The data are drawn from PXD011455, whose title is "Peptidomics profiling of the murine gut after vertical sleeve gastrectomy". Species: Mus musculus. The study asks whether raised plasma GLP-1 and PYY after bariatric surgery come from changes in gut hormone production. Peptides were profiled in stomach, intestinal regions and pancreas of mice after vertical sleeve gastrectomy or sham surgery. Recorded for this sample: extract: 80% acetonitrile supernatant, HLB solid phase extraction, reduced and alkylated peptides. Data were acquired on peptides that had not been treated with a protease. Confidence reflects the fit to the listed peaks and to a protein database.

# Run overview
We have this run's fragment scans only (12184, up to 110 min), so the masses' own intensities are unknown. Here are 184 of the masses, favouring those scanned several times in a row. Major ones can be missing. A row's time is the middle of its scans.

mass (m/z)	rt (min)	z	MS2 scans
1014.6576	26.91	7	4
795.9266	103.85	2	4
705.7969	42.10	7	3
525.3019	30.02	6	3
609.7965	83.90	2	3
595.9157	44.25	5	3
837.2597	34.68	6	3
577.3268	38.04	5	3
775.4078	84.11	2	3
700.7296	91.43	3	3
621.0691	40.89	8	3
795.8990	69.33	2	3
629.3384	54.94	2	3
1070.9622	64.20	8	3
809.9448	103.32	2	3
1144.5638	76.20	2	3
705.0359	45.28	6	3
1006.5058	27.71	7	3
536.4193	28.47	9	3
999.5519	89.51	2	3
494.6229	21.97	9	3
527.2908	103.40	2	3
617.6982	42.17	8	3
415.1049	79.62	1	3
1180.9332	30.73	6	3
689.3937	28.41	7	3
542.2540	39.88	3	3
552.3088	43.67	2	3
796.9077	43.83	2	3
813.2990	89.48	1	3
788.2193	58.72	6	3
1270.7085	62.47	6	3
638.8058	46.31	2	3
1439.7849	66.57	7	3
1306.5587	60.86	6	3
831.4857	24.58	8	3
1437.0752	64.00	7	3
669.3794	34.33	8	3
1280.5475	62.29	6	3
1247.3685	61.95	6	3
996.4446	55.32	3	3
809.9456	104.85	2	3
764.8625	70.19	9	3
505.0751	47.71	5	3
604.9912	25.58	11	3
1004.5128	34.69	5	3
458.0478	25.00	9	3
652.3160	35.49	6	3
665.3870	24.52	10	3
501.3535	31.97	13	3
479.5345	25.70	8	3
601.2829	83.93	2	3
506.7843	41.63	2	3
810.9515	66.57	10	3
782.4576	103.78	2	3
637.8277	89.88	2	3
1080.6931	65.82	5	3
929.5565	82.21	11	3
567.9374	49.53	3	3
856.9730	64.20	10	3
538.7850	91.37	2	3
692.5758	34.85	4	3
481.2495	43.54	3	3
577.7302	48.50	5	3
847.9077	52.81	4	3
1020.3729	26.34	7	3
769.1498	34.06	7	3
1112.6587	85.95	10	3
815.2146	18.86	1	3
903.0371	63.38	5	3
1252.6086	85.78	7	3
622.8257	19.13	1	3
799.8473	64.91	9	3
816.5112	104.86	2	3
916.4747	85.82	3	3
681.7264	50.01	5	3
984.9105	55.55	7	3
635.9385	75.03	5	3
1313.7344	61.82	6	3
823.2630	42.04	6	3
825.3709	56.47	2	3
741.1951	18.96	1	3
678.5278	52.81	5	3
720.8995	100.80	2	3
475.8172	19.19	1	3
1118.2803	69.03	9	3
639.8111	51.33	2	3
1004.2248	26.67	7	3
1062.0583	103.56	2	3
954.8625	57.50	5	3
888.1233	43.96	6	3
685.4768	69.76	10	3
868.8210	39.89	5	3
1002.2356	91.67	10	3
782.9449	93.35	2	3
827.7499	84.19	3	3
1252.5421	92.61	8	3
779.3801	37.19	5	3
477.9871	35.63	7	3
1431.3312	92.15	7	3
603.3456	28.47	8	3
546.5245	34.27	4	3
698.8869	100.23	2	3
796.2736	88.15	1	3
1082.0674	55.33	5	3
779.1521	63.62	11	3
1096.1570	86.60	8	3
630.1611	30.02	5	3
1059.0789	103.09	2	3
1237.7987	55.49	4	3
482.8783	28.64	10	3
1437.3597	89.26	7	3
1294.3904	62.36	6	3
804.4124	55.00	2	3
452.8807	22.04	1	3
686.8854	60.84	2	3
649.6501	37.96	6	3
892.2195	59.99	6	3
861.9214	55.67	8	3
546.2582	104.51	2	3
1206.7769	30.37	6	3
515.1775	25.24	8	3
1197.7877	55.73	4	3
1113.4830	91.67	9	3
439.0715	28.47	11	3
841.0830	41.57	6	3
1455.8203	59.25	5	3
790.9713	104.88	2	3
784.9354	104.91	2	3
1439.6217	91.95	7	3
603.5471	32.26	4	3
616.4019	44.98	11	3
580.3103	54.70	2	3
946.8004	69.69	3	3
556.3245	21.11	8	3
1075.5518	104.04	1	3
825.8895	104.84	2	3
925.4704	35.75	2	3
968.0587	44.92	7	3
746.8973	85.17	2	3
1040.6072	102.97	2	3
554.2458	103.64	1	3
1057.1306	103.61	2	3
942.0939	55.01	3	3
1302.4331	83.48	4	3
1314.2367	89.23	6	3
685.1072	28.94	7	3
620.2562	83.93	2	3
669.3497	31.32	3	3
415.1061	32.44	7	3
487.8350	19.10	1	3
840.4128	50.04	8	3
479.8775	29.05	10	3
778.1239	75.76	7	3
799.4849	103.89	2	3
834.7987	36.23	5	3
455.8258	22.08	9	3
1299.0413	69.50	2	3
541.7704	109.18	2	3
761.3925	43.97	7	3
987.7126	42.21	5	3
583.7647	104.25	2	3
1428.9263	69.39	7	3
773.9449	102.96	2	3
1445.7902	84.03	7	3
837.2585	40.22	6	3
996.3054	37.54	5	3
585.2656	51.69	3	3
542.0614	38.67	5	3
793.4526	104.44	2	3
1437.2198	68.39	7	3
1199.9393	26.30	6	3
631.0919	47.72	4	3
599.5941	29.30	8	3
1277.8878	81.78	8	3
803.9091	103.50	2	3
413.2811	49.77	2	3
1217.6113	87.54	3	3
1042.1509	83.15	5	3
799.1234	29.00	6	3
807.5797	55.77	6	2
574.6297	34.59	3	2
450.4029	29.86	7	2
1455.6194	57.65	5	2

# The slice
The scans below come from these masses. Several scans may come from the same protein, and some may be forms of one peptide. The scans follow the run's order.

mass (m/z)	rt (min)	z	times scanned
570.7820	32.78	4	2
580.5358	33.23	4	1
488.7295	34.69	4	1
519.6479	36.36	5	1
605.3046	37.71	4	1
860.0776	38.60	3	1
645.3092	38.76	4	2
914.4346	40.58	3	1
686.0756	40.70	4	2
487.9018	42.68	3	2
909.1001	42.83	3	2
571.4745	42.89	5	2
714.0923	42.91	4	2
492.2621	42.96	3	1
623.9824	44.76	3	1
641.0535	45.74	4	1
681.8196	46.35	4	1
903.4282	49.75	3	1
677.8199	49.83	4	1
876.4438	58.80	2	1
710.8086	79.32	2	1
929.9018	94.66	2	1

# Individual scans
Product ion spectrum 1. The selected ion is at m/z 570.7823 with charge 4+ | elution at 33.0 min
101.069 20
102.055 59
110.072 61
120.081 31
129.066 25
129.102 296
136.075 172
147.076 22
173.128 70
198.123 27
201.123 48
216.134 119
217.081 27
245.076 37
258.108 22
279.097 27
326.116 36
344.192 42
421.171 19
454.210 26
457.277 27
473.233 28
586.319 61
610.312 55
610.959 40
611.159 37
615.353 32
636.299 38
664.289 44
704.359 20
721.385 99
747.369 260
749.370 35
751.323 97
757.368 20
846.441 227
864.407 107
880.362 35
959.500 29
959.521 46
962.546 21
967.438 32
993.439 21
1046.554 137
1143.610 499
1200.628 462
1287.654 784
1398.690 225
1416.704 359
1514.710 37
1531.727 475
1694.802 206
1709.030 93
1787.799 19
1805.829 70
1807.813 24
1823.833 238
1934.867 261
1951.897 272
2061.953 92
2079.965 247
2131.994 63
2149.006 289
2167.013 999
Labelled peaks: 2167.013 is y18, 1287.654 is y11, 1143.610 is y9, 1531.727 is y13, 1200.628 is y10, 1416.704 is y12, 2149.006 is y18-18, 1951.897 is y16, 1934.867 is y16-17, 747.369 is y5, 1823.833 is y15, 846.441 is y6, 1398.690 is y12-18, 1694.802 is y14, 136.075 is immonium Y, 1046.554 is y8, 216.134 is internal SK, 864.407 is b7, 173.128 is a2, 1805.829 is y15-18, 110.072 is immonium H, 586.319 is b5, 102.055 is immonium E, 610.312 is y4, 201.123 is b2, 959.521 is y7, 344.192 is internal SKQ, 1514.710 is y13-17, 245.076 is internal DE, 326.116 is y2, 967.438 is y16-18(2+), 120.081 is immonium F, 473.233 is internal SKQE, 457.277 is b4, 217.081 is internal ES, 198.123 is internal SK-18, 279.097 is internal YD, 454.210 is y3, 258.108 is internal QE, 993.439 is b8, 757.368 is y13-18(2+), 421.171 is internal QEY
Candidate: ISKQEYDESGPSIVHRKC(cam)F, probability 99%

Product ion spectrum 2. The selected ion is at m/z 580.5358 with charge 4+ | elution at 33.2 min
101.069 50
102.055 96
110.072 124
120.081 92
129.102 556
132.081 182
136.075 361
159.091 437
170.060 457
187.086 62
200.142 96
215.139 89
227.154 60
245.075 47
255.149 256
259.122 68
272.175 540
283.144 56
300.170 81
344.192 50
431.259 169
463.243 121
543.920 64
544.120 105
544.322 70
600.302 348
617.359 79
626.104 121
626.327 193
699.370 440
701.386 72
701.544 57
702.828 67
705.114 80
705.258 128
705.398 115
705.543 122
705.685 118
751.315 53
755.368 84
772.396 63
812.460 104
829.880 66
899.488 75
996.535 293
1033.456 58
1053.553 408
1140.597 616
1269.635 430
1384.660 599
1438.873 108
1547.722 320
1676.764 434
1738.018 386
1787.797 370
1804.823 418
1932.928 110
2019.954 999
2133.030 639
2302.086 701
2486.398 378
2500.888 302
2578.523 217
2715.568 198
Labelled peaks: 2019.954 is y17, 2133.030 is y18, 1140.597 is y10, 1384.660 is y12, 272.175 is a2, 699.370 is y5, 159.091 is immonium W, 1676.764 is y14, 1269.635 is y11, 1804.823 is y15, 1053.553 is y9, 1787.797 is y15-17, 136.075 is immonium Y, 600.302 is y4, 1547.722 is y13, 996.535 is y8, 626.327 is b5-17, 110.072 is immonium H, 463.243 is y3, 1932.928 is y16, 812.460 is y6, 102.055 is immonium E, 755.368 is b6-17, 300.170 is b2, 899.488 is y7, 829.880 is y14-18(2+), 772.396 is b6, 1033.456 is b8-17, 344.192 is internal SKQ, 101.069 is immonium Q, 245.075 is internal DE
Candidate: WISKQEYDESGPSIVHRKC(cam), probability 99%

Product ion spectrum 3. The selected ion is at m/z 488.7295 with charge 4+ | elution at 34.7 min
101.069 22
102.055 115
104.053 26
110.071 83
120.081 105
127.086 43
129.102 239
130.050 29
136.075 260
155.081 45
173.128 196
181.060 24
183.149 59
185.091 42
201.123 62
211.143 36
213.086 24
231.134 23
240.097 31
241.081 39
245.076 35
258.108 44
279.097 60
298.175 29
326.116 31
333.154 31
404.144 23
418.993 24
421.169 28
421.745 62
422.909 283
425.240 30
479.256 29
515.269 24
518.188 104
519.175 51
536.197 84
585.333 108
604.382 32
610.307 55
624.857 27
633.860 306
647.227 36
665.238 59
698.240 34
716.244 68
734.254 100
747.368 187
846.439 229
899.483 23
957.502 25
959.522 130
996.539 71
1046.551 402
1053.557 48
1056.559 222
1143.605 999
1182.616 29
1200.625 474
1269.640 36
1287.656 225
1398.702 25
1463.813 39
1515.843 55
Compared with scan 1, this peptide measures about 328.21 Da lighter. Recurring here: that scan's y4, y5, y6, y7, y8, y9, y10 and y11. Shifted by that mass: that scan's b5 to 258.108 (b2 here), b7 to 536.197 (b4 here), b8 to 665.238 (b5 here).
Labelled peaks: 1143.605 is y9, 1200.625 is y10, 1046.551 is y8, 136.075 is immonium Y, 846.439 is y6, 1287.656 is y11, 173.128 is internal SI-28, 747.368 is y5, 959.522 is y7, 102.055 is immonium E, 120.081 is immonium F, 518.188 is b4-18, 734.254 is b6-18, 536.197 is b4, 110.071 is immonium H, 201.123 is internal SI, 279.097 is internal YD, 665.238 is b5, 610.307 is y4, 519.175 is b4-17, 155.081 is internal GP, 258.108 is b2, 127.086 is internal GP-28, 185.091 is internal PS, 241.081 is b2-17, 647.227 is b5-18, 1269.640 is y11-18, 245.076 is internal DE, 326.116 is y2, 240.097 is b2-18, 1182.616 is y10-18, 298.175 is internal PSI, 421.169 is b3, 515.269 is y8-17(2+), 404.144 is b3-17, 101.069 is a1
Candidate: QEYDESGPSIVHRKC(cam)F, probability 99%

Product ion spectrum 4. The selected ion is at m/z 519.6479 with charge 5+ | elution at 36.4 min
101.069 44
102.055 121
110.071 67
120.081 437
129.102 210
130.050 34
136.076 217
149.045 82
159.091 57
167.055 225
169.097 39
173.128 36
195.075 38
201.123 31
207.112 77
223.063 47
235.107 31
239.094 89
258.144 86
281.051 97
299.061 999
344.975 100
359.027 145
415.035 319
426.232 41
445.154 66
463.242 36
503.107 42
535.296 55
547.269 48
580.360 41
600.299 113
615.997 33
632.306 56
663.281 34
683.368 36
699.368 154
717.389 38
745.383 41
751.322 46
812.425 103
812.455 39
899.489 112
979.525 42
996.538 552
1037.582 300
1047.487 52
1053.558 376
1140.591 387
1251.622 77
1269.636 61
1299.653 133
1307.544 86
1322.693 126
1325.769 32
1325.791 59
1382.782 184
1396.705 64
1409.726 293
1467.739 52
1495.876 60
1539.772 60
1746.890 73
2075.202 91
Against scan 2, this peptide measures about 275.09 Da heavier. The peaks in common include scan 2's y4, y5, y6, y7, y8, y9, y10 and y11. Moved by the same mass: scan 2's b6 to 1047.487 (b8 here).
Labelled peaks: 996.538 is y8, 1140.591 is y10, 1053.558 is y9, 136.076 is immonium Y, 699.368 is y5, 102.055 is immonium E, 600.299 is y4, 899.489 is y7, 1251.622 is y11-18, 110.071 is immonium H, 445.154 is b3-17, 1269.636 is y11, 159.091 is immonium W, 1047.487 is b8, 101.069 is a1, 812.455 is y6, 463.242 is y3
Candidate: QM(ox)WISKQEYDESGPSIVHRKC(cam), probability 95%

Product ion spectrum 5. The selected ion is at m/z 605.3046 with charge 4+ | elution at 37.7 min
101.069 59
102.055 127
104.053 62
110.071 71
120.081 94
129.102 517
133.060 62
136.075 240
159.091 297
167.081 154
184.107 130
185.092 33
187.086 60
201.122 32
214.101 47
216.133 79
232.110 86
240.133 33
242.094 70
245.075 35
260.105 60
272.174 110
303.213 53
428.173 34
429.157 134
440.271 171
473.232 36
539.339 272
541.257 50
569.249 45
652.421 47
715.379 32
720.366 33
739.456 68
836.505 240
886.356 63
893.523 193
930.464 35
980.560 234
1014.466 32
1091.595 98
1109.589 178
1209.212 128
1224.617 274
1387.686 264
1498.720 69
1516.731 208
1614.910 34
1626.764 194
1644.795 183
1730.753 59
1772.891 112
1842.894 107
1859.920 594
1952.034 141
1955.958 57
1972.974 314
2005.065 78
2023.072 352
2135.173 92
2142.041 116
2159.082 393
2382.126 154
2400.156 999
Labelled peaks: 1859.920 is y16, 129.102 is y1-18, 2159.082 is y18, 159.091 is immonium W, 1224.617 is y11, 539.339 is y4, 1387.686 is y12, 136.075 is immonium Y, 836.505 is y7, 980.560 is y9, 1516.731 is y13, 1626.764 is y14-18, 893.523 is y8, 1644.795 is y14, 1109.589 is y10, 440.271 is y3, 167.081 is internal PS-18, 429.157 is b3-17, 102.055 is immonium E, 2142.041 is y18-17, 1772.891 is y15, 1842.894 is y16-17, 1091.595 is y10-18, 232.110 is a2, 216.133 is internal SK, 110.071 is immonium H, 242.094 is b2-18, 1498.720 is y13-18, 739.456 is y6, 104.053 is immonium M, 260.105 is b2, 101.069 is immonium Q, 1955.958 is y17-17, 303.213 is y2, 541.257 is b4-18, 652.421 is y5, 473.232 is internal SKQE, 930.464 is y16(2+), 245.075 is internal DE, 428.173 is b3-18, 185.092 is internal PS, 720.366 is y18(3+), 1014.466 is b8-17, 201.122 is internal IS
Candidate: QMWISKQEYDESGPSIVHRK, probability 99%

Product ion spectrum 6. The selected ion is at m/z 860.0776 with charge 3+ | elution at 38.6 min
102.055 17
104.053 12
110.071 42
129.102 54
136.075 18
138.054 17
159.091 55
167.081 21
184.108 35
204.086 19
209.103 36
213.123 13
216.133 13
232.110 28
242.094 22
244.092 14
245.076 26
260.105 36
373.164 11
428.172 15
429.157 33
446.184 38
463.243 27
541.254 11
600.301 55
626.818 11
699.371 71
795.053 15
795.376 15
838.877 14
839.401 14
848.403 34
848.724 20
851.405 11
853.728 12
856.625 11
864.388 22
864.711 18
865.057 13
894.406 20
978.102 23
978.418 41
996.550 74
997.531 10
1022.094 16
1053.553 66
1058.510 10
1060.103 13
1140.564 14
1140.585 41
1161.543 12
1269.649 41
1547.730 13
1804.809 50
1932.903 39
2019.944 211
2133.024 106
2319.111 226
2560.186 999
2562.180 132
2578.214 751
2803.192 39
Compared with scan 4, this peptide measures about 15.99 Da lighter. The peaks in common include scan 4's y3, y4, y5, y8, y9, y10 and y11.
Labelled peaks: 2578.214 is prec, 2319.111 is y19, 2019.944 is y17, 2133.024 is y18, 996.550 is y8, 699.371 is y5, 1053.553 is y9, 159.091 is immonium W, 600.301 is y4, 1804.809 is y15, 110.071 is immonium H, 1269.649 is y11, 1140.585 is y10, 1932.903 is y16, 446.184 is b3, 260.105 is b2, 429.157 is b3-17, 232.110 is a2, 463.243 is y3, 242.094 is b2-18, 894.406 is y15-17(2+), 136.075 is immonium Y, 102.055 is immonium E, 428.172 is b3-18, 838.877 is y14(2+), 1547.730 is y13, 104.053 is immonium M, 626.818 is y11-17(2+), 541.254 is b4-18, 1058.510 is b18(2+)
Candidate: QMWISKQEYDESGPSIVHRKC(cam), probability 99%

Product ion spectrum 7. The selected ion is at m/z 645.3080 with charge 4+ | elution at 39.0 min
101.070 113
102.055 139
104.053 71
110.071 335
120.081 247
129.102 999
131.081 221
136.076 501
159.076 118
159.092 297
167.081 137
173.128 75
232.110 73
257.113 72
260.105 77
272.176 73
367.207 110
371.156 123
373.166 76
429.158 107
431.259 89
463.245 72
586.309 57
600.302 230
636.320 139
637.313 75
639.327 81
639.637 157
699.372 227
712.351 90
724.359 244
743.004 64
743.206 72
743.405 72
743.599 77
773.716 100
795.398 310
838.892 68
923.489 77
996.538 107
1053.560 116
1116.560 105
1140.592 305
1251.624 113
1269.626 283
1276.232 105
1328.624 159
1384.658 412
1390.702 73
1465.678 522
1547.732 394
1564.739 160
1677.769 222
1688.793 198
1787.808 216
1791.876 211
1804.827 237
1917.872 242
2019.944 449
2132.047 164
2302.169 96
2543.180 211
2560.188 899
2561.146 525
The same neutral mass as scan 6, at another charge and at about the same time. Shared peaks include scan 6's y8, y9, y10, y11, y13, y14(2+), y15 and y17.
Labelled peaks: 136.076 is immonium Y, 2019.944 is y17, 1384.658 is y12, 1547.732 is y13, 110.071 is immonium H, 1140.592 is y10, 159.092 is immonium W, 1269.626 is y11, 1804.827 is y15, 600.302 is y4, 699.372 is y5, 1787.808 is y15-17, 102.055 is immonium E, 371.156 is internal ESGP, 1053.560 is y9, 101.070 is a1, 1251.624 is y11-18, 429.158 is b3-17, 996.538 is y8, 773.716 is y19(3+), 260.105 is b2, 232.110 is a2, 463.245 is y3, 104.053 is immonium M, 838.892 is y14(2+)
Candidate: QMWISKQEYDESGPSIVHRKC(cam), probability 99%

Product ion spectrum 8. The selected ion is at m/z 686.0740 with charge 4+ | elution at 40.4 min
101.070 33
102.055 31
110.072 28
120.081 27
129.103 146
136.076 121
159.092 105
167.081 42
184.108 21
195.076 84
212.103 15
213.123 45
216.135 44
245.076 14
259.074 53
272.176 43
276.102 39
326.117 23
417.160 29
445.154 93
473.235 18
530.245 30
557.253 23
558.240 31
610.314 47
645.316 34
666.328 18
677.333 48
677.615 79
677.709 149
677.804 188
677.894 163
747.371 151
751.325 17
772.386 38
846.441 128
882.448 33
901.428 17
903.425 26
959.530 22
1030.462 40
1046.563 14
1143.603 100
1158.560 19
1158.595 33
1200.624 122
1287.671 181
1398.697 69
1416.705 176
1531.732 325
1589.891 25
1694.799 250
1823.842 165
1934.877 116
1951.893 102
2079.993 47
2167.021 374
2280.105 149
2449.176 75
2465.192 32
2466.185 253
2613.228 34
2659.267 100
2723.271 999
Relative to scan 4, the neutral mass is about 147.06 Da heavier. Shifted by that mass: that scan's y3 to 610.314 (y4 here), y4 to 747.371 (y5 here), y5 to 846.441 (y6 here), y6 to 959.530 (y7 here), y7 to 1046.563 (y8 here).
Labelled peaks: 2167.021 is y18, 1531.732 is y13, 2466.185 is y20, 1694.799 is y14, 1287.671 is y11, 1416.705 is y12, 1823.842 is y15, 747.371 is y5, 2280.105 is y19, 846.441 is y6, 1200.624 is y10, 136.076 is immonium Y, 1934.877 is y16-17, 159.092 is immonium W, 1951.893 is y16, 1143.603 is y9, 445.154 is b3-17, 2449.176 is y20-17, 1398.697 is y12-18, 259.074 is b2-17, 2079.993 is y17, 610.314 is y4, 216.135 is internal SK, 1030.462 is b8-17, 276.102 is b2, 772.386 is b6-18, 2613.228 is y21, 101.070 is a1, 558.240 is b4-17, 102.055 is immonium E, 110.072 is immonium H, 120.081 is immonium F, 903.425 is y15-18(2+), 326.117 is y2, 557.253 is b4-18, 959.530 is y7, 473.235 is internal SKQE, 901.428 is b7-17, 212.103 is b2-64, 245.076 is internal DE, 1046.563 is y8
Candidate: QM(ox)WISKQEYDESGPSIVHRKC(cam)F, probability 99%

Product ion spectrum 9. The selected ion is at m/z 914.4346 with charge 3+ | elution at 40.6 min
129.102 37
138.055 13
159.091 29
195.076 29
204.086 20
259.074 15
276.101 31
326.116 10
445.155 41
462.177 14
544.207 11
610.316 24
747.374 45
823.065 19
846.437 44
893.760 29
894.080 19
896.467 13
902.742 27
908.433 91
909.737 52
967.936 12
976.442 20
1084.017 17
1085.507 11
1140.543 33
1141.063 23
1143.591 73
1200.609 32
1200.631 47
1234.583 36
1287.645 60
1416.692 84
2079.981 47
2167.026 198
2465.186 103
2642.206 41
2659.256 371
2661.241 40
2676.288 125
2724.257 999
The same neutral mass as scan 8, at another charge and at about the same time. Recurring here: scan 8's y5, y6, y9, y10, y11, y12, y17 and y18.
Labelled peaks: 2167.026 is y18, 908.433 is prec-18(3+), 1416.692 is y12, 1143.591 is y9, 1287.645 is y11, 2079.981 is y17, 1200.631 is y10, 747.374 is y5, 846.437 is y6, 445.155 is b3-17, 1140.543 is y19(2+), 276.101 is b2, 159.091 is immonium W, 610.316 is y4, 976.442 is y16(2+), 1084.017 is y18(2+), 259.074 is b2-17, 462.177 is b3, 967.936 is y16-17(2+), 326.116 is y2
Candidate: QM(ox)WISKQEYDESGPSIVHRKC(cam)F, probability 99%

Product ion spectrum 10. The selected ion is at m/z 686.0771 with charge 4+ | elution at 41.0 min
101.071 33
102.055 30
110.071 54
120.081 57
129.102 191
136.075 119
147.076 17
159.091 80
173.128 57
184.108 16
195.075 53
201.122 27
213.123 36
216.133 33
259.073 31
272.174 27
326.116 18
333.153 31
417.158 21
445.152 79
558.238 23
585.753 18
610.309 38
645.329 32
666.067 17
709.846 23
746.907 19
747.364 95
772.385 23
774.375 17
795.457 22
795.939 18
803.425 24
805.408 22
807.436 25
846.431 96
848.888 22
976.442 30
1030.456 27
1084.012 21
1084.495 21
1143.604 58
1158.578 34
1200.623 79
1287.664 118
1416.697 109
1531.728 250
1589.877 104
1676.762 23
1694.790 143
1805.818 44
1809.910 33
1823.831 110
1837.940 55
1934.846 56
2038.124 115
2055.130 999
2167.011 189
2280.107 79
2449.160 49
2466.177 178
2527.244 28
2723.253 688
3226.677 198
The same neutral mass as scan 9, at another charge and at about the same time. Recurring here: scan 9's y6, y9, y10, y11, y12, y16(2+), y18 and y18(2+).
Labelled peaks: 1531.728 is y13, 2167.011 is y18, 2466.177 is y20, 1694.790 is y14, 136.075 is immonium Y, 1287.664 is y11, 1823.831 is y15, 1416.697 is y12, 846.431 is y6, 747.364 is y5, 159.091 is immonium W, 2280.107 is y19, 445.152 is b3-17, 1200.623 is y10, 1143.604 is y9, 120.081 is immonium F, 173.128 is internal IS-28, 1934.846 is y16-17, 110.071 is immonium H, 2449.160 is y20-17, 1805.818 is y15-18, 610.309 is y4, 216.133 is internal SK, 101.071 is a1, 259.073 is b2-17, 102.055 is immonium E, 976.442 is y16(2+), 1030.456 is b8-17, 201.122 is internal IS, 1676.762 is y14-18, 772.385 is b6-18, 558.238 is b4-17, 1084.012 is y18(2+), 326.116 is y2
Candidate: QM(ox)WISKQEYDESGPSIVHRKC(cam)F, probability 99%

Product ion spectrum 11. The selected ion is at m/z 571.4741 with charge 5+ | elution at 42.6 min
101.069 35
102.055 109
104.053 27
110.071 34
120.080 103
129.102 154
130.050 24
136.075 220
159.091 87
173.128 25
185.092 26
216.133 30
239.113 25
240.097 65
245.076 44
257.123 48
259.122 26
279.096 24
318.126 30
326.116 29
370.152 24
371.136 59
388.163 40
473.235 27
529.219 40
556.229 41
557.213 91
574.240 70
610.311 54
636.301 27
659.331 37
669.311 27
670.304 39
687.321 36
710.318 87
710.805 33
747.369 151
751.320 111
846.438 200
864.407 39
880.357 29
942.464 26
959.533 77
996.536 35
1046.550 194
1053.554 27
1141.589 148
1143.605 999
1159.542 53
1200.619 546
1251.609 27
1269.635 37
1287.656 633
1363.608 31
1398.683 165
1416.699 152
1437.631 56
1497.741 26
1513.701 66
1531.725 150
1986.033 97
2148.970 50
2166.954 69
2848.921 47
Relative to scan 1, this peptide measures about 573.23 Da heavier. Recurring here: scan 1's y5, y6, y8, y9, y10, y11, y12 and y13. Moved by the same mass: that scan's b5 to 1159.542 (b9 here), b7 to 1437.631 (b11 here).
Labelled peaks: 1143.605 is y9, 1287.656 is y11, 1200.619 is y10, 136.075 is immonium Y, 846.438 is y6, 1046.550 is y8, 1398.683 is y12-18, 1416.699 is y12, 747.369 is y5, 1531.725 is y13, 102.055 is immonium E, 120.080 is immonium F, 557.213 is b4-17, 710.318 is b11-18(2+), 159.091 is immonium W, 574.240 is b4, 1513.701 is y13-18, 240.097 is b2-17, 371.136 is b3-17, 1437.631 is b11, 610.311 is y4, 1159.542 is b9, 257.123 is b2, 245.076 is internal DE, 556.229 is b4-18, 388.163 is b3, 670.304 is b5-17, 659.331 is a5, 1269.635 is y11-18, 687.321 is b5, 101.069 is a1, 110.071 is immonium H, 710.805 is b11-17(2+), 216.133 is internal SK, 318.126 is internal MW, 326.116 is y2, 104.053 is immonium M, 669.311 is b5-18, 473.235 is internal SKQE, 185.092 is internal PS, 239.113 is b2-18, 370.152 is b3-18, 279.096 is internal YD
Candidate: QQMWISKQEYDESGPSIVHRKC(cam)F, probability 99%

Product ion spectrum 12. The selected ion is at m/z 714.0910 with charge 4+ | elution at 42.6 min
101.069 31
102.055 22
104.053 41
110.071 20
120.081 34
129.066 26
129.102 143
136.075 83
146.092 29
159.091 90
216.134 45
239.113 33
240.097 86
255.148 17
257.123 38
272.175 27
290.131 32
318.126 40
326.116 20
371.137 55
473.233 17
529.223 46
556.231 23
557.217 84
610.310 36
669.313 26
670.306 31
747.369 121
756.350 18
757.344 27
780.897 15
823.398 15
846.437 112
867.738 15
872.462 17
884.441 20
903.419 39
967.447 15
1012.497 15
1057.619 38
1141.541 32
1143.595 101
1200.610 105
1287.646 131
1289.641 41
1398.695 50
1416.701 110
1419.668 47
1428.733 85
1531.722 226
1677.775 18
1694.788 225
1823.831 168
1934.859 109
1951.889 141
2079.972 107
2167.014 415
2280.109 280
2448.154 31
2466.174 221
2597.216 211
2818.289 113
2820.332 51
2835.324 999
The same neutral mass as scan 11, in a different charge state and at about the same time. Recurring here: scan 11's y2, y4, y5, y6, y9, y11, y12 and y13.
Labelled peaks: 2167.014 is y18, 2280.109 is y19, 1531.722 is y13, 1694.788 is y14, 2466.174 is y20, 2597.216 is y21, 1823.831 is y15, 1951.889 is y16, 1287.646 is y11, 747.369 is y5, 846.437 is y6, 1416.701 is y12, 1934.859 is y16-17, 2079.972 is y17, 1143.595 is y9, 159.091 is immonium W, 240.097 is b2-17, 557.217 is b4-17, 136.075 is immonium Y, 371.137 is b3-17, 1398.695 is y12-18, 216.134 is internal SK, 104.053 is immonium M, 318.126 is internal MW, 903.419 is y15-18(2+), 257.123 is b2, 610.310 is y4, 120.081 is immonium F, 239.113 is b2-18, 290.131 is internal MW-28, 1141.541 is b9-18, 101.069 is immonium Q, 2448.154 is y20-18, 669.313 is b5-18, 556.231 is b4-18, 102.055 is immonium E, 326.116 is y2, 110.071 is immonium H, 884.441 is b7-18, 1677.775 is y14-17, 756.350 is b6-18, 473.233 is internal SKQE, 967.447 is y16-18(2+), 1012.497 is b8-18
Candidate: QQMWISKQEYDESGPSIVHRKC(cam)F, probability 99%

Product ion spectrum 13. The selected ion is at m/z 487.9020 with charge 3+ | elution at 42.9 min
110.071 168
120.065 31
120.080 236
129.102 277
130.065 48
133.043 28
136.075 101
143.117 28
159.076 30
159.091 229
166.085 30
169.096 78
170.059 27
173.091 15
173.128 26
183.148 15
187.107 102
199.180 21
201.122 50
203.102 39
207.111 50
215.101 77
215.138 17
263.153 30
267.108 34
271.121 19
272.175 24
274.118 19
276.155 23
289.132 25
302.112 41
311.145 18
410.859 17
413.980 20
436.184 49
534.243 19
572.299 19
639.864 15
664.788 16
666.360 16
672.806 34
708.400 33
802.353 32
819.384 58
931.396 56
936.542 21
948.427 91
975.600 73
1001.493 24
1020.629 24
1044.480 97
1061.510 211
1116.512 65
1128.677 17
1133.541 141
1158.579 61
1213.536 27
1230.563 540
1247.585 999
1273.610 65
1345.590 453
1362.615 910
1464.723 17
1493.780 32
Labelled peaks: 1247.585 is y9, 1362.615 is y10, 1230.563 is y9-17, 1345.590 is y10-17, 159.091 is immonium W, 1061.510 is y8, 187.107 is a2, 1044.480 is y8-17, 948.427 is y7, 215.101 is b2, 819.384 is y6, 931.396 is y7-17, 302.112 is internal DW, 672.806 is y10-18(2+), 802.353 is y6-17, 274.118 is internal DW-28, 534.243 is y4
Candidate: VDWIEREMRNN, probability 98%

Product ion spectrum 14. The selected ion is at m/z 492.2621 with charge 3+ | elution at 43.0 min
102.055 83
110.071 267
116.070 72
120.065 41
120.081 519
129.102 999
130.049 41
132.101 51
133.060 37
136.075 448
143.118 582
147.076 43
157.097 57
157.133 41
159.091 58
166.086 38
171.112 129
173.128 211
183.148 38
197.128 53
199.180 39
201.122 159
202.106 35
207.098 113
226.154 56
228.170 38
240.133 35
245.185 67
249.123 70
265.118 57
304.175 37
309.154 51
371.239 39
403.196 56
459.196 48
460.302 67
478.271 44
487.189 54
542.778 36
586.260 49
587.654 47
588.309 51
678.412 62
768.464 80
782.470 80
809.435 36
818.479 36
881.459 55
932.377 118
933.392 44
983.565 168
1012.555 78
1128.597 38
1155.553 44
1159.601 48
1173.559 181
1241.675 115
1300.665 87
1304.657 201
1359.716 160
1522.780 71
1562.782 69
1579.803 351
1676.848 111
Labelled peaks: 143.118 is a2, 136.075 is immonium Y, 110.071 is immonium H, 1304.657 is y11, 171.112 is b2, 102.055 is immonium E, 1012.555 is y9, 245.185 is y2, 487.189 is internal YEGH, 132.101 is y1, 478.271 is y8(2+), 818.479 is y7
Candidate: AVYEGHVSC(cam)VKLL, probability 99%

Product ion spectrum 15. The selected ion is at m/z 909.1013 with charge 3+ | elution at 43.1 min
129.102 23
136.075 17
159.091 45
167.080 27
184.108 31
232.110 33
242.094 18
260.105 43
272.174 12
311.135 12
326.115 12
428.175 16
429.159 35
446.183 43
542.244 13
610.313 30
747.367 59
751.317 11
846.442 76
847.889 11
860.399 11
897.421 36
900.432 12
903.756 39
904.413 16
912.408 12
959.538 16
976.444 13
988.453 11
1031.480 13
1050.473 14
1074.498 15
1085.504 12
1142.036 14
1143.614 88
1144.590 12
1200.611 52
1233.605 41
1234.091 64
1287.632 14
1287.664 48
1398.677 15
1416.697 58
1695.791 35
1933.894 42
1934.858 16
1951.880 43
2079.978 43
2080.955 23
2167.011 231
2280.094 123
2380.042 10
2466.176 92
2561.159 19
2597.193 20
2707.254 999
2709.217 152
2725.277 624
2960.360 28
Compared with scan 8, the neutral mass is about 15.98 Da lighter. Recurring here: scan 8's y10, y11, y12, y16, y17, y18, y19 and y20. Moved by the same mass: scan 8's y21 to 2597.193.
Labelled peaks: 2725.277 is prec, 2167.011 is y18, 2280.094 is y19, 2466.176 is y20, 1143.614 is y9, 846.442 is y6, 747.367 is y5, 1416.697 is y12, 1200.611 is y10, 1287.664 is y11, 159.091 is immonium W, 446.183 is b3, 2079.978 is y17, 260.105 is b2, 1951.880 is y16, 1933.894 is y16-18, 1233.605 is y20(2+), 429.159 is b3-17, 232.110 is a2, 610.313 is y4, 2597.193 is y21, 242.094 is b2-18, 136.075 is immonium Y, 428.175 is b3-18, 1934.858 is y16-17, 959.538 is y7, 1398.677 is y12-18, 976.444 is y16(2+), 542.244 is b4-17, 1031.480 is b8, 326.115 is y2, 912.408 is y15(2+), 847.889 is y14(2+)
Candidate: QMWISKQEYDESGPSIVHRKC(cam)F, probability 99%

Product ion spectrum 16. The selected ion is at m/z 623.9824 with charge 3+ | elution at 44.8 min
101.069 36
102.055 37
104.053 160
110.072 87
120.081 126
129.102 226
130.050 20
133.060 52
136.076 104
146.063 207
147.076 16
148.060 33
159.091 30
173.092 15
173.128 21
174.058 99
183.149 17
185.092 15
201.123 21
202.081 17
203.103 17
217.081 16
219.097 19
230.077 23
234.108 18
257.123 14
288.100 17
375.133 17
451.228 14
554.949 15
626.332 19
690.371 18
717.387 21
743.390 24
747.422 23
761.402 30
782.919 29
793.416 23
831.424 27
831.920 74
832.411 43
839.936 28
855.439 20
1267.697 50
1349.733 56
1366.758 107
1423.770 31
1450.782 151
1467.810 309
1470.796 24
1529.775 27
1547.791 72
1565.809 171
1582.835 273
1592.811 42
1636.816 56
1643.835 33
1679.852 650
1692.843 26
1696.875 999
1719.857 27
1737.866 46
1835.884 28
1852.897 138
Labelled peaks: 1696.875 is y14, 1679.852 is y14-17, 1467.810 is y12, 1582.835 is y13, 146.063 is a1, 1565.809 is y13-17, 104.053 is immonium M, 1450.782 is y12-17, 120.081 is immonium F, 1366.758 is y11, 174.058 is b1, 1636.816 is b13, 1349.733 is y11-17, 133.060 is y1, 1267.697 is y10, 1737.866 is b14, 782.919 is y13-18(2+), 839.936 is y14-18(2+), 1719.857 is b14-18, 230.077 is internal ND, 201.123 is internal TV, 173.128 is internal TV-28, 234.108 is y2, 288.100 is b2, 202.081 is internal ND-28, 375.133 is a3, 217.081 is y2-17
Candidate: (ac)-MNDTVTIRTRKFMTN, probability 50%; (ac)-MNDTVTLRTRKFMTN, probability 50%

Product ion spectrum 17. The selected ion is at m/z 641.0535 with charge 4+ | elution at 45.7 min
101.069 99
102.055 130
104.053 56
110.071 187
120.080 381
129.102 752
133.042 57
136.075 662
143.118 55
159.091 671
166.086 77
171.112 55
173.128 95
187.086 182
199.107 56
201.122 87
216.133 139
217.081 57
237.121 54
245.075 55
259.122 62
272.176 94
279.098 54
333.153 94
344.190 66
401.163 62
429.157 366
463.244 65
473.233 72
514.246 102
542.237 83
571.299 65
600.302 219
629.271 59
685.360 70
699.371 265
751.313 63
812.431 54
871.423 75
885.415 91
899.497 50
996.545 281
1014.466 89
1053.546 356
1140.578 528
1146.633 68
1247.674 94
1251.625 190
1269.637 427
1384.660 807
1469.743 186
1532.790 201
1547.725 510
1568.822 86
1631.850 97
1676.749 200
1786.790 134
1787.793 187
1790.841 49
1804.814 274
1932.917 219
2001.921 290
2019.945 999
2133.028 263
Against scan 7, the neutral mass is about 17.02 Da lighter. Shared peaks include scan 7's y8, y9, y10, y11, y12, y13, y15 and y17.
Labelled peaks: 2019.945 is y17, 1384.660 is y12, 159.091 is immonium W, 136.075 is immonium Y, 1140.578 is y10, 1547.725 is y13, 1269.637 is y11, 429.157 is b3, 1053.546 is y9, 2001.921 is y17-18, 996.545 is y8, 1804.814 is y15, 699.371 is y5, 2133.028 is y18, 600.302 is y4, 1932.917 is y16, 1676.749 is y14, 1251.625 is y11-18, 110.071 is immonium H, 1787.793 is y15-17, 216.133 is internal SK, 1786.790 is y15-18, 102.055 is immonium E, 514.246 is a4, 101.069 is immonium Q, 173.128 is internal IS-28, 885.415 is b7, 1014.466 is b8, 201.122 is internal IS, 542.237 is b4, 473.233 is internal SKQE, 344.190 is internal SKQ, 463.244 is y3, 401.163 is a3, 629.271 is b5, 217.081 is internal ES, 133.042 is immonium C(cam), 104.053 is immonium M, 245.075 is internal DE, 279.098 is internal YD, 899.497 is y7
Candidate: (pyro)-QMWISKQEYDESGPSIVHRKC(cam), probability 99%

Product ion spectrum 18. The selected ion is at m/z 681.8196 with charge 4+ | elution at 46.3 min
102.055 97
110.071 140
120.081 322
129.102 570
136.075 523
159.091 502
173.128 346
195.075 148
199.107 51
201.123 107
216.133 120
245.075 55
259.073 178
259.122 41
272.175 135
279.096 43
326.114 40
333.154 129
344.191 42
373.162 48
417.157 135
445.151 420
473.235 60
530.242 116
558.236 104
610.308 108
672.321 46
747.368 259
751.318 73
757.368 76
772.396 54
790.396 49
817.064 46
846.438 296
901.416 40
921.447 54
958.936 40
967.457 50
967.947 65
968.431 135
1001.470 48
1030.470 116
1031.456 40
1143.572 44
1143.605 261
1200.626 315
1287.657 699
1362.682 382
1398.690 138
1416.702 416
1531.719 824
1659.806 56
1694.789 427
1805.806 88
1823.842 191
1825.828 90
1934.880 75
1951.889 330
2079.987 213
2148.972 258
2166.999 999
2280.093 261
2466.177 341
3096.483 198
Relative to scan 8, the neutral mass is about 17.02 Da lighter. Shared peaks include that scan's y13, y14, y15, y16, y17, y18, y19 and y20.
Labelled peaks: 2166.999 is y18, 1531.719 is y13, 1287.657 is y11, 136.075 is immonium Y, 159.091 is immonium W, 1694.789 is y14, 445.151 is b3, 1416.702 is y12, 173.128 is internal IS-28, 2466.177 is y20, 1951.889 is y16, 120.081 is immonium F, 1200.626 is y10, 846.438 is y6, 2280.093 is y19, 1143.605 is y9, 747.368 is y5, 2079.987 is y17, 1823.842 is y15, 259.073 is b2, 195.075 is b2-64, 110.071 is immonium H, 1398.690 is y12-18, 417.157 is a3, 216.133 is internal SK, 530.242 is a4, 1030.470 is b8, 610.308 is y4, 201.123 is internal IS, 558.236 is b4, 102.055 is immonium E, 1805.806 is y15-18, 757.368 is y13-18(2+), 1934.880 is y16-17, 473.235 is internal SKQE, 245.075 is internal DE, 279.096 is internal YD, 344.191 is internal SKQ, 901.416 is b7, 326.114 is y2
Candidate: (pyro)-QM(ox)WISKQEYDESGPSIVHRKC(cam)F, probability 99%

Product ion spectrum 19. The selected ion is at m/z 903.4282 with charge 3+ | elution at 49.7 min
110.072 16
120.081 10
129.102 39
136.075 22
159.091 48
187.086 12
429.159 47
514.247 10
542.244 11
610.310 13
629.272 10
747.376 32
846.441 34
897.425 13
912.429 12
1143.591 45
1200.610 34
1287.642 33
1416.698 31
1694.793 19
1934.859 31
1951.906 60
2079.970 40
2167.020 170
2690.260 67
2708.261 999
Against scan 18, this peptide measures about 15.99 Da lighter. The peaks in common include scan 18's y9, y10, y11, y12, y14, y16, y17 and y18. Shifted by that mass: that scan's b3 to 429.159, b4 to 542.244.
Labelled peaks: 2708.261 is prec, 2167.020 is y18, 1951.906 is y16, 159.091 is immonium W, 429.159 is b3, 1143.591 is y9, 2079.970 is y17, 1200.610 is y10, 846.441 is y6, 1287.642 is y11, 747.376 is y5, 1416.698 is y12, 1934.859 is y16-17, 136.075 is immonium Y, 1694.793 is y14, 110.072 is immonium H, 610.310 is y4, 897.425 is prec-18(3+), 912.429 is y15(2+), 542.244 is b4, 120.081 is immonium F, 514.247 is a4, 629.272 is b5
Candidate: (pyro)-QMWISKQEYDESGPSIVHRKC(cam)F, probability 99%

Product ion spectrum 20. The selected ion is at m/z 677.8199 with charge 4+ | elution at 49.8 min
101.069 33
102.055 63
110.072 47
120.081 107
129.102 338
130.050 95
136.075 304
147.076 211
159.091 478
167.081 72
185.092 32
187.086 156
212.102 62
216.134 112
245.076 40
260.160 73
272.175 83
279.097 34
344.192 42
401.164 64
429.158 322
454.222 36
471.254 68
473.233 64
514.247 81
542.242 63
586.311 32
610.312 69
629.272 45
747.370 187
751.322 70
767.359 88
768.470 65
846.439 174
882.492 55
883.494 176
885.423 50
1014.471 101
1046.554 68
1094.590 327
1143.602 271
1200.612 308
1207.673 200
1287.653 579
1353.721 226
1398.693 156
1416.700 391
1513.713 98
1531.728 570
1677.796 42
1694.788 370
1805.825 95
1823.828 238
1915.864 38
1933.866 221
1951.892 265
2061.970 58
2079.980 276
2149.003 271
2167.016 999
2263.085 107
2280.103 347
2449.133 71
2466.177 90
Same neutral mass as scan 19, at another charge and at about the same time. The peaks in common include that scan's y6, y9, y11, y12, y14, y16, y17 and y18.
Labelled peaks: 2167.016 is y18, 1287.653 is y11, 1531.728 is y13, 159.091 is immonium W, 1416.700 is y12, 1694.788 is y14, 2280.103 is y19, 429.158 is b3, 136.075 is immonium Y, 2079.980 is y17, 1143.602 is y9, 2149.003 is y18-18, 1951.892 is y16, 1823.828 is y15, 1933.866 is y16-18, 747.370 is y5, 846.439 is y6, 1398.693 is y12-18, 216.134 is internal SK, 120.081 is immonium F, 2263.085 is y19-17, 1014.471 is b8, 1513.713 is y13-18, 1805.825 is y15-18, 2466.177 is y20, 514.247 is a4, 167.081 is internal PS-18, 2449.133 is y20-17, 610.312 is y4, 1046.554 is y8, 473.233 is internal SKQE, 401.164 is a3, 542.242 is b4, 102.055 is immonium E, 2061.970 is y17-18, 885.423 is b7, 110.072 is immonium H, 629.272 is b5, 344.192 is internal SKQ, 245.076 is internal DE, 279.097 is internal YD, 101.069 is immonium Q, 185.092 is internal PS
Candidate: (pyro)-QMWISKQEYDESGPSIVHRKC(cam)F, probability 99%

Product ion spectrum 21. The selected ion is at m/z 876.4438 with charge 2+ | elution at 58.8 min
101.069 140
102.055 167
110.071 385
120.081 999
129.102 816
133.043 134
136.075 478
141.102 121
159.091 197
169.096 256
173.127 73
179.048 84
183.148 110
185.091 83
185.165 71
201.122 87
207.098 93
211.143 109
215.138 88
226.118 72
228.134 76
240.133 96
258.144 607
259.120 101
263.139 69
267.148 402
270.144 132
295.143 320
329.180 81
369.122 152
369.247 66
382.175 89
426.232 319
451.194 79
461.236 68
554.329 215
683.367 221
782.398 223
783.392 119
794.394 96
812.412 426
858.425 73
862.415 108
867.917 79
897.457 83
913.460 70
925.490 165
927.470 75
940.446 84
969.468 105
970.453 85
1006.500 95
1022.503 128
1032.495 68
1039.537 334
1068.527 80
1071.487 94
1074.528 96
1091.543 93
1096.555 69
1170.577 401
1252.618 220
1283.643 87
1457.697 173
Labelled peaks: 120.081 is immonium F, 258.144 is y3, 812.412 is y8, 267.148 is a2, 1170.577 is y11, 1039.537 is y10, 295.143 is b2, 426.232 is y5, 169.096 is internal PA, 683.367 is y7, 554.329 is y6, 102.055 is immonium E, 925.490 is y9, 1022.503 is y10-17, 141.102 is internal PA-28, 794.394 is y8-18, 240.133 is y3-18, 382.175 is b3, 201.122 is internal SL, 940.446 is b8, 329.180 is y4, 451.194 is b4-18, 867.917 is prec-17(2+), 228.134 is internal NL, 173.127 is internal SL-28
Candidate: FFSSLMNLEEKPAPAA, probability 90%

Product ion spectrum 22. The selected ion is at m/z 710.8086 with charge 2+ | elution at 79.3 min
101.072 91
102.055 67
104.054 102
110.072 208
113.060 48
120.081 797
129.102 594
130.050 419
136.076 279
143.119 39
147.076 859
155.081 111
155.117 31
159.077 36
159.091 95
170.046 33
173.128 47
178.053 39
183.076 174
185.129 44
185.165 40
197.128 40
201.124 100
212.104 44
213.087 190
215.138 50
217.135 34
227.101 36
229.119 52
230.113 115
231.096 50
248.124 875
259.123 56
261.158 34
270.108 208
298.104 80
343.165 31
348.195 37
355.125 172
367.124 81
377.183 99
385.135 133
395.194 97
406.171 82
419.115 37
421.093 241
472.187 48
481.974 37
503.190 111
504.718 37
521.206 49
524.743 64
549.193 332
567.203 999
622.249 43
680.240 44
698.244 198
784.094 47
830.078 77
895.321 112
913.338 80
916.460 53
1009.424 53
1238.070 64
Labelled peaks: 567.203 is b6, 248.124 is y2, 147.076 is y1, 120.081 is immonium F, 130.050 is y1-17, 549.193 is b6-18, 270.108 is a3, 698.244 is b7, 213.087 is internal PD, 183.076 is b2, 355.125 is b4, 385.135 is internal DGPD, 230.113 is y2-18, 895.321 is b9-18, 155.081 is a2, 104.054 is immonium M, 201.124 is internal SL, 377.183 is y3-18, 395.194 is y3, 101.072 is immonium Q, 913.338 is b9, 298.104 is b3, 231.096 is y2-17, 472.187 is internal PDMQ, 173.128 is internal SL-28, 680.240 is b7-18, 348.195 is internal SLF, 261.158 is internal LF
Candidate: (pyro)-QADGPDMQSLFTQ, probability 99%

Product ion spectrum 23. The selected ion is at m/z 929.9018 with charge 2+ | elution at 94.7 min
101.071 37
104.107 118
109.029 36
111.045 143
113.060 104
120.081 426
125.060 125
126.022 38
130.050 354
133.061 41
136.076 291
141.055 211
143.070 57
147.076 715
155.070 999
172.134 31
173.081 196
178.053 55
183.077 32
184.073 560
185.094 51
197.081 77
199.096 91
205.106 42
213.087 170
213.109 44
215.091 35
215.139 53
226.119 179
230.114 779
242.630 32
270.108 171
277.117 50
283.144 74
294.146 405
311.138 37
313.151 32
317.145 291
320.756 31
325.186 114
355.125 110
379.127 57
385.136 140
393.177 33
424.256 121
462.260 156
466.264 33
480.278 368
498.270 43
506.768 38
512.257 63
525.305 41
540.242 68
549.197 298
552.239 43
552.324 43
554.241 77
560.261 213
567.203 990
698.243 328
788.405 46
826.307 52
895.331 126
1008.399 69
Relative to scan 22, the neutral mass is about 438.19 Da heavier. The peaks in common include that scan's b2, b4, b6, b7 and y1.
Labelled peaks: 567.203 is b6, 230.114 is internal TQ, 147.076 is y1, 120.081 is immonium F, 294.146 is y2, 130.050 is y1-17, 698.243 is b7, 549.197 is b6-18, 136.076 is immonium Y, 270.108 is a3, 213.087 is internal PD, 385.136 is internal DGPD, 895.331 is b9-18, 355.125 is b4, 283.144 is internal YF-28, 1008.399 is b10-18, 540.242 is internal FTQY, 826.307 is b8, 185.094 is internal PD-28, 277.117 is y2-17, 101.071 is immonium Q, 311.138 is internal YF, 393.177 is internal TQY, 183.077 is b2
Candidate: (pyro)-QADGPDMQSLFTQYFQ, probability 90%

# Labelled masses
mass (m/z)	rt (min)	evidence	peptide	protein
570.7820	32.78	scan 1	ISKQEYDESGPSIVHRKC(cam)F	Actb (or a close relative)
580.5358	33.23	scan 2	WISKQEYDESGPSIVHRKC(cam)	Actb (or a close relative)
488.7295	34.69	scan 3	QEYDESGPSIVHRKC(cam)F	Actb (or a close relative)
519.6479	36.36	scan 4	QM(ox)WISKQEYDESGPSIVHRKC(cam)	Actb (or a close relative)
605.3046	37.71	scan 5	QMWISKQEYDESGPSIVHRK	Actb (or a close relative)
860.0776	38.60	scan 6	QMWISKQEYDESGPSIVHRKC(cam)	Actb (or a close relative)
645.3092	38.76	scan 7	QMWISKQEYDESGPSIVHRKC(cam)	Actb (or a close relative)
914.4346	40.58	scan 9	QM(ox)WISKQEYDESGPSIVHRKC(cam)F	Actb (or a close relative)
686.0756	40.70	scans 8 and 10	QM(ox)WISKQEYDESGPSIVHRKC(cam)F	Actb (or a close relative)
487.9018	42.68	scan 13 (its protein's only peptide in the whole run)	VDWIEREMRNN	Plg (rests on one peptide)
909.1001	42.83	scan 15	QMWISKQEYDESGPSIVHRKC(cam)F	Actb (or a close relative)
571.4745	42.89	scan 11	QQMWISKQEYDESGPSIVHRKC(cam)F	Actb (or a close relative)
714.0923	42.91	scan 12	QQMWISKQEYDESGPSIVHRKC(cam)F	Actb (or a close relative)
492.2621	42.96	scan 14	AVYEGHVSC(cam)VKLL	Mtpn
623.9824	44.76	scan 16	(ac)-MNDTVTIRTRKFMTN (I or L uncertain)	Rps24
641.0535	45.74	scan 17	(pyro)-QMWISKQEYDESGPSIVHRKC(cam)	Actb (or a close relative)
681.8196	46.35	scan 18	(pyro)-QM(ox)WISKQEYDESGPSIVHRKC(cam)F	Actb (or a close relative)
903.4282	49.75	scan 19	(pyro)-QMWISKQEYDESGPSIVHRKC(cam)F	Actb (or a close relative)
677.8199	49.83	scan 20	(pyro)-QMWISKQEYDESGPSIVHRKC(cam)F	Actb (or a close relative)
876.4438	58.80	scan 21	FFSSLMNLEEKPAPAA	Apoa2
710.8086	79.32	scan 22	(pyro)-QADGPDMQSLFTQ	Apoa2
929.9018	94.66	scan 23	(pyro)-QADGPDMQSLFTQYFQ	Apoa2

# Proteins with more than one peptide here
- Scans 1, 2, 3, 4, 5, 6, 7, 8, 9, 10, 11, 12, 15, 17, 18, 19 and 20: 7 peptides of Actin, cytoplasmic 1 (Actb, P60710). These scans cover residues 353-375 of its 375 residues. Each could also come from a close relative.
- Scans 21, 22 and 23: 3 peptides of Apolipoprotein A-II (Apoa2, P09813). These scans cover residues 24-39 and 86-101 of its 102 residues.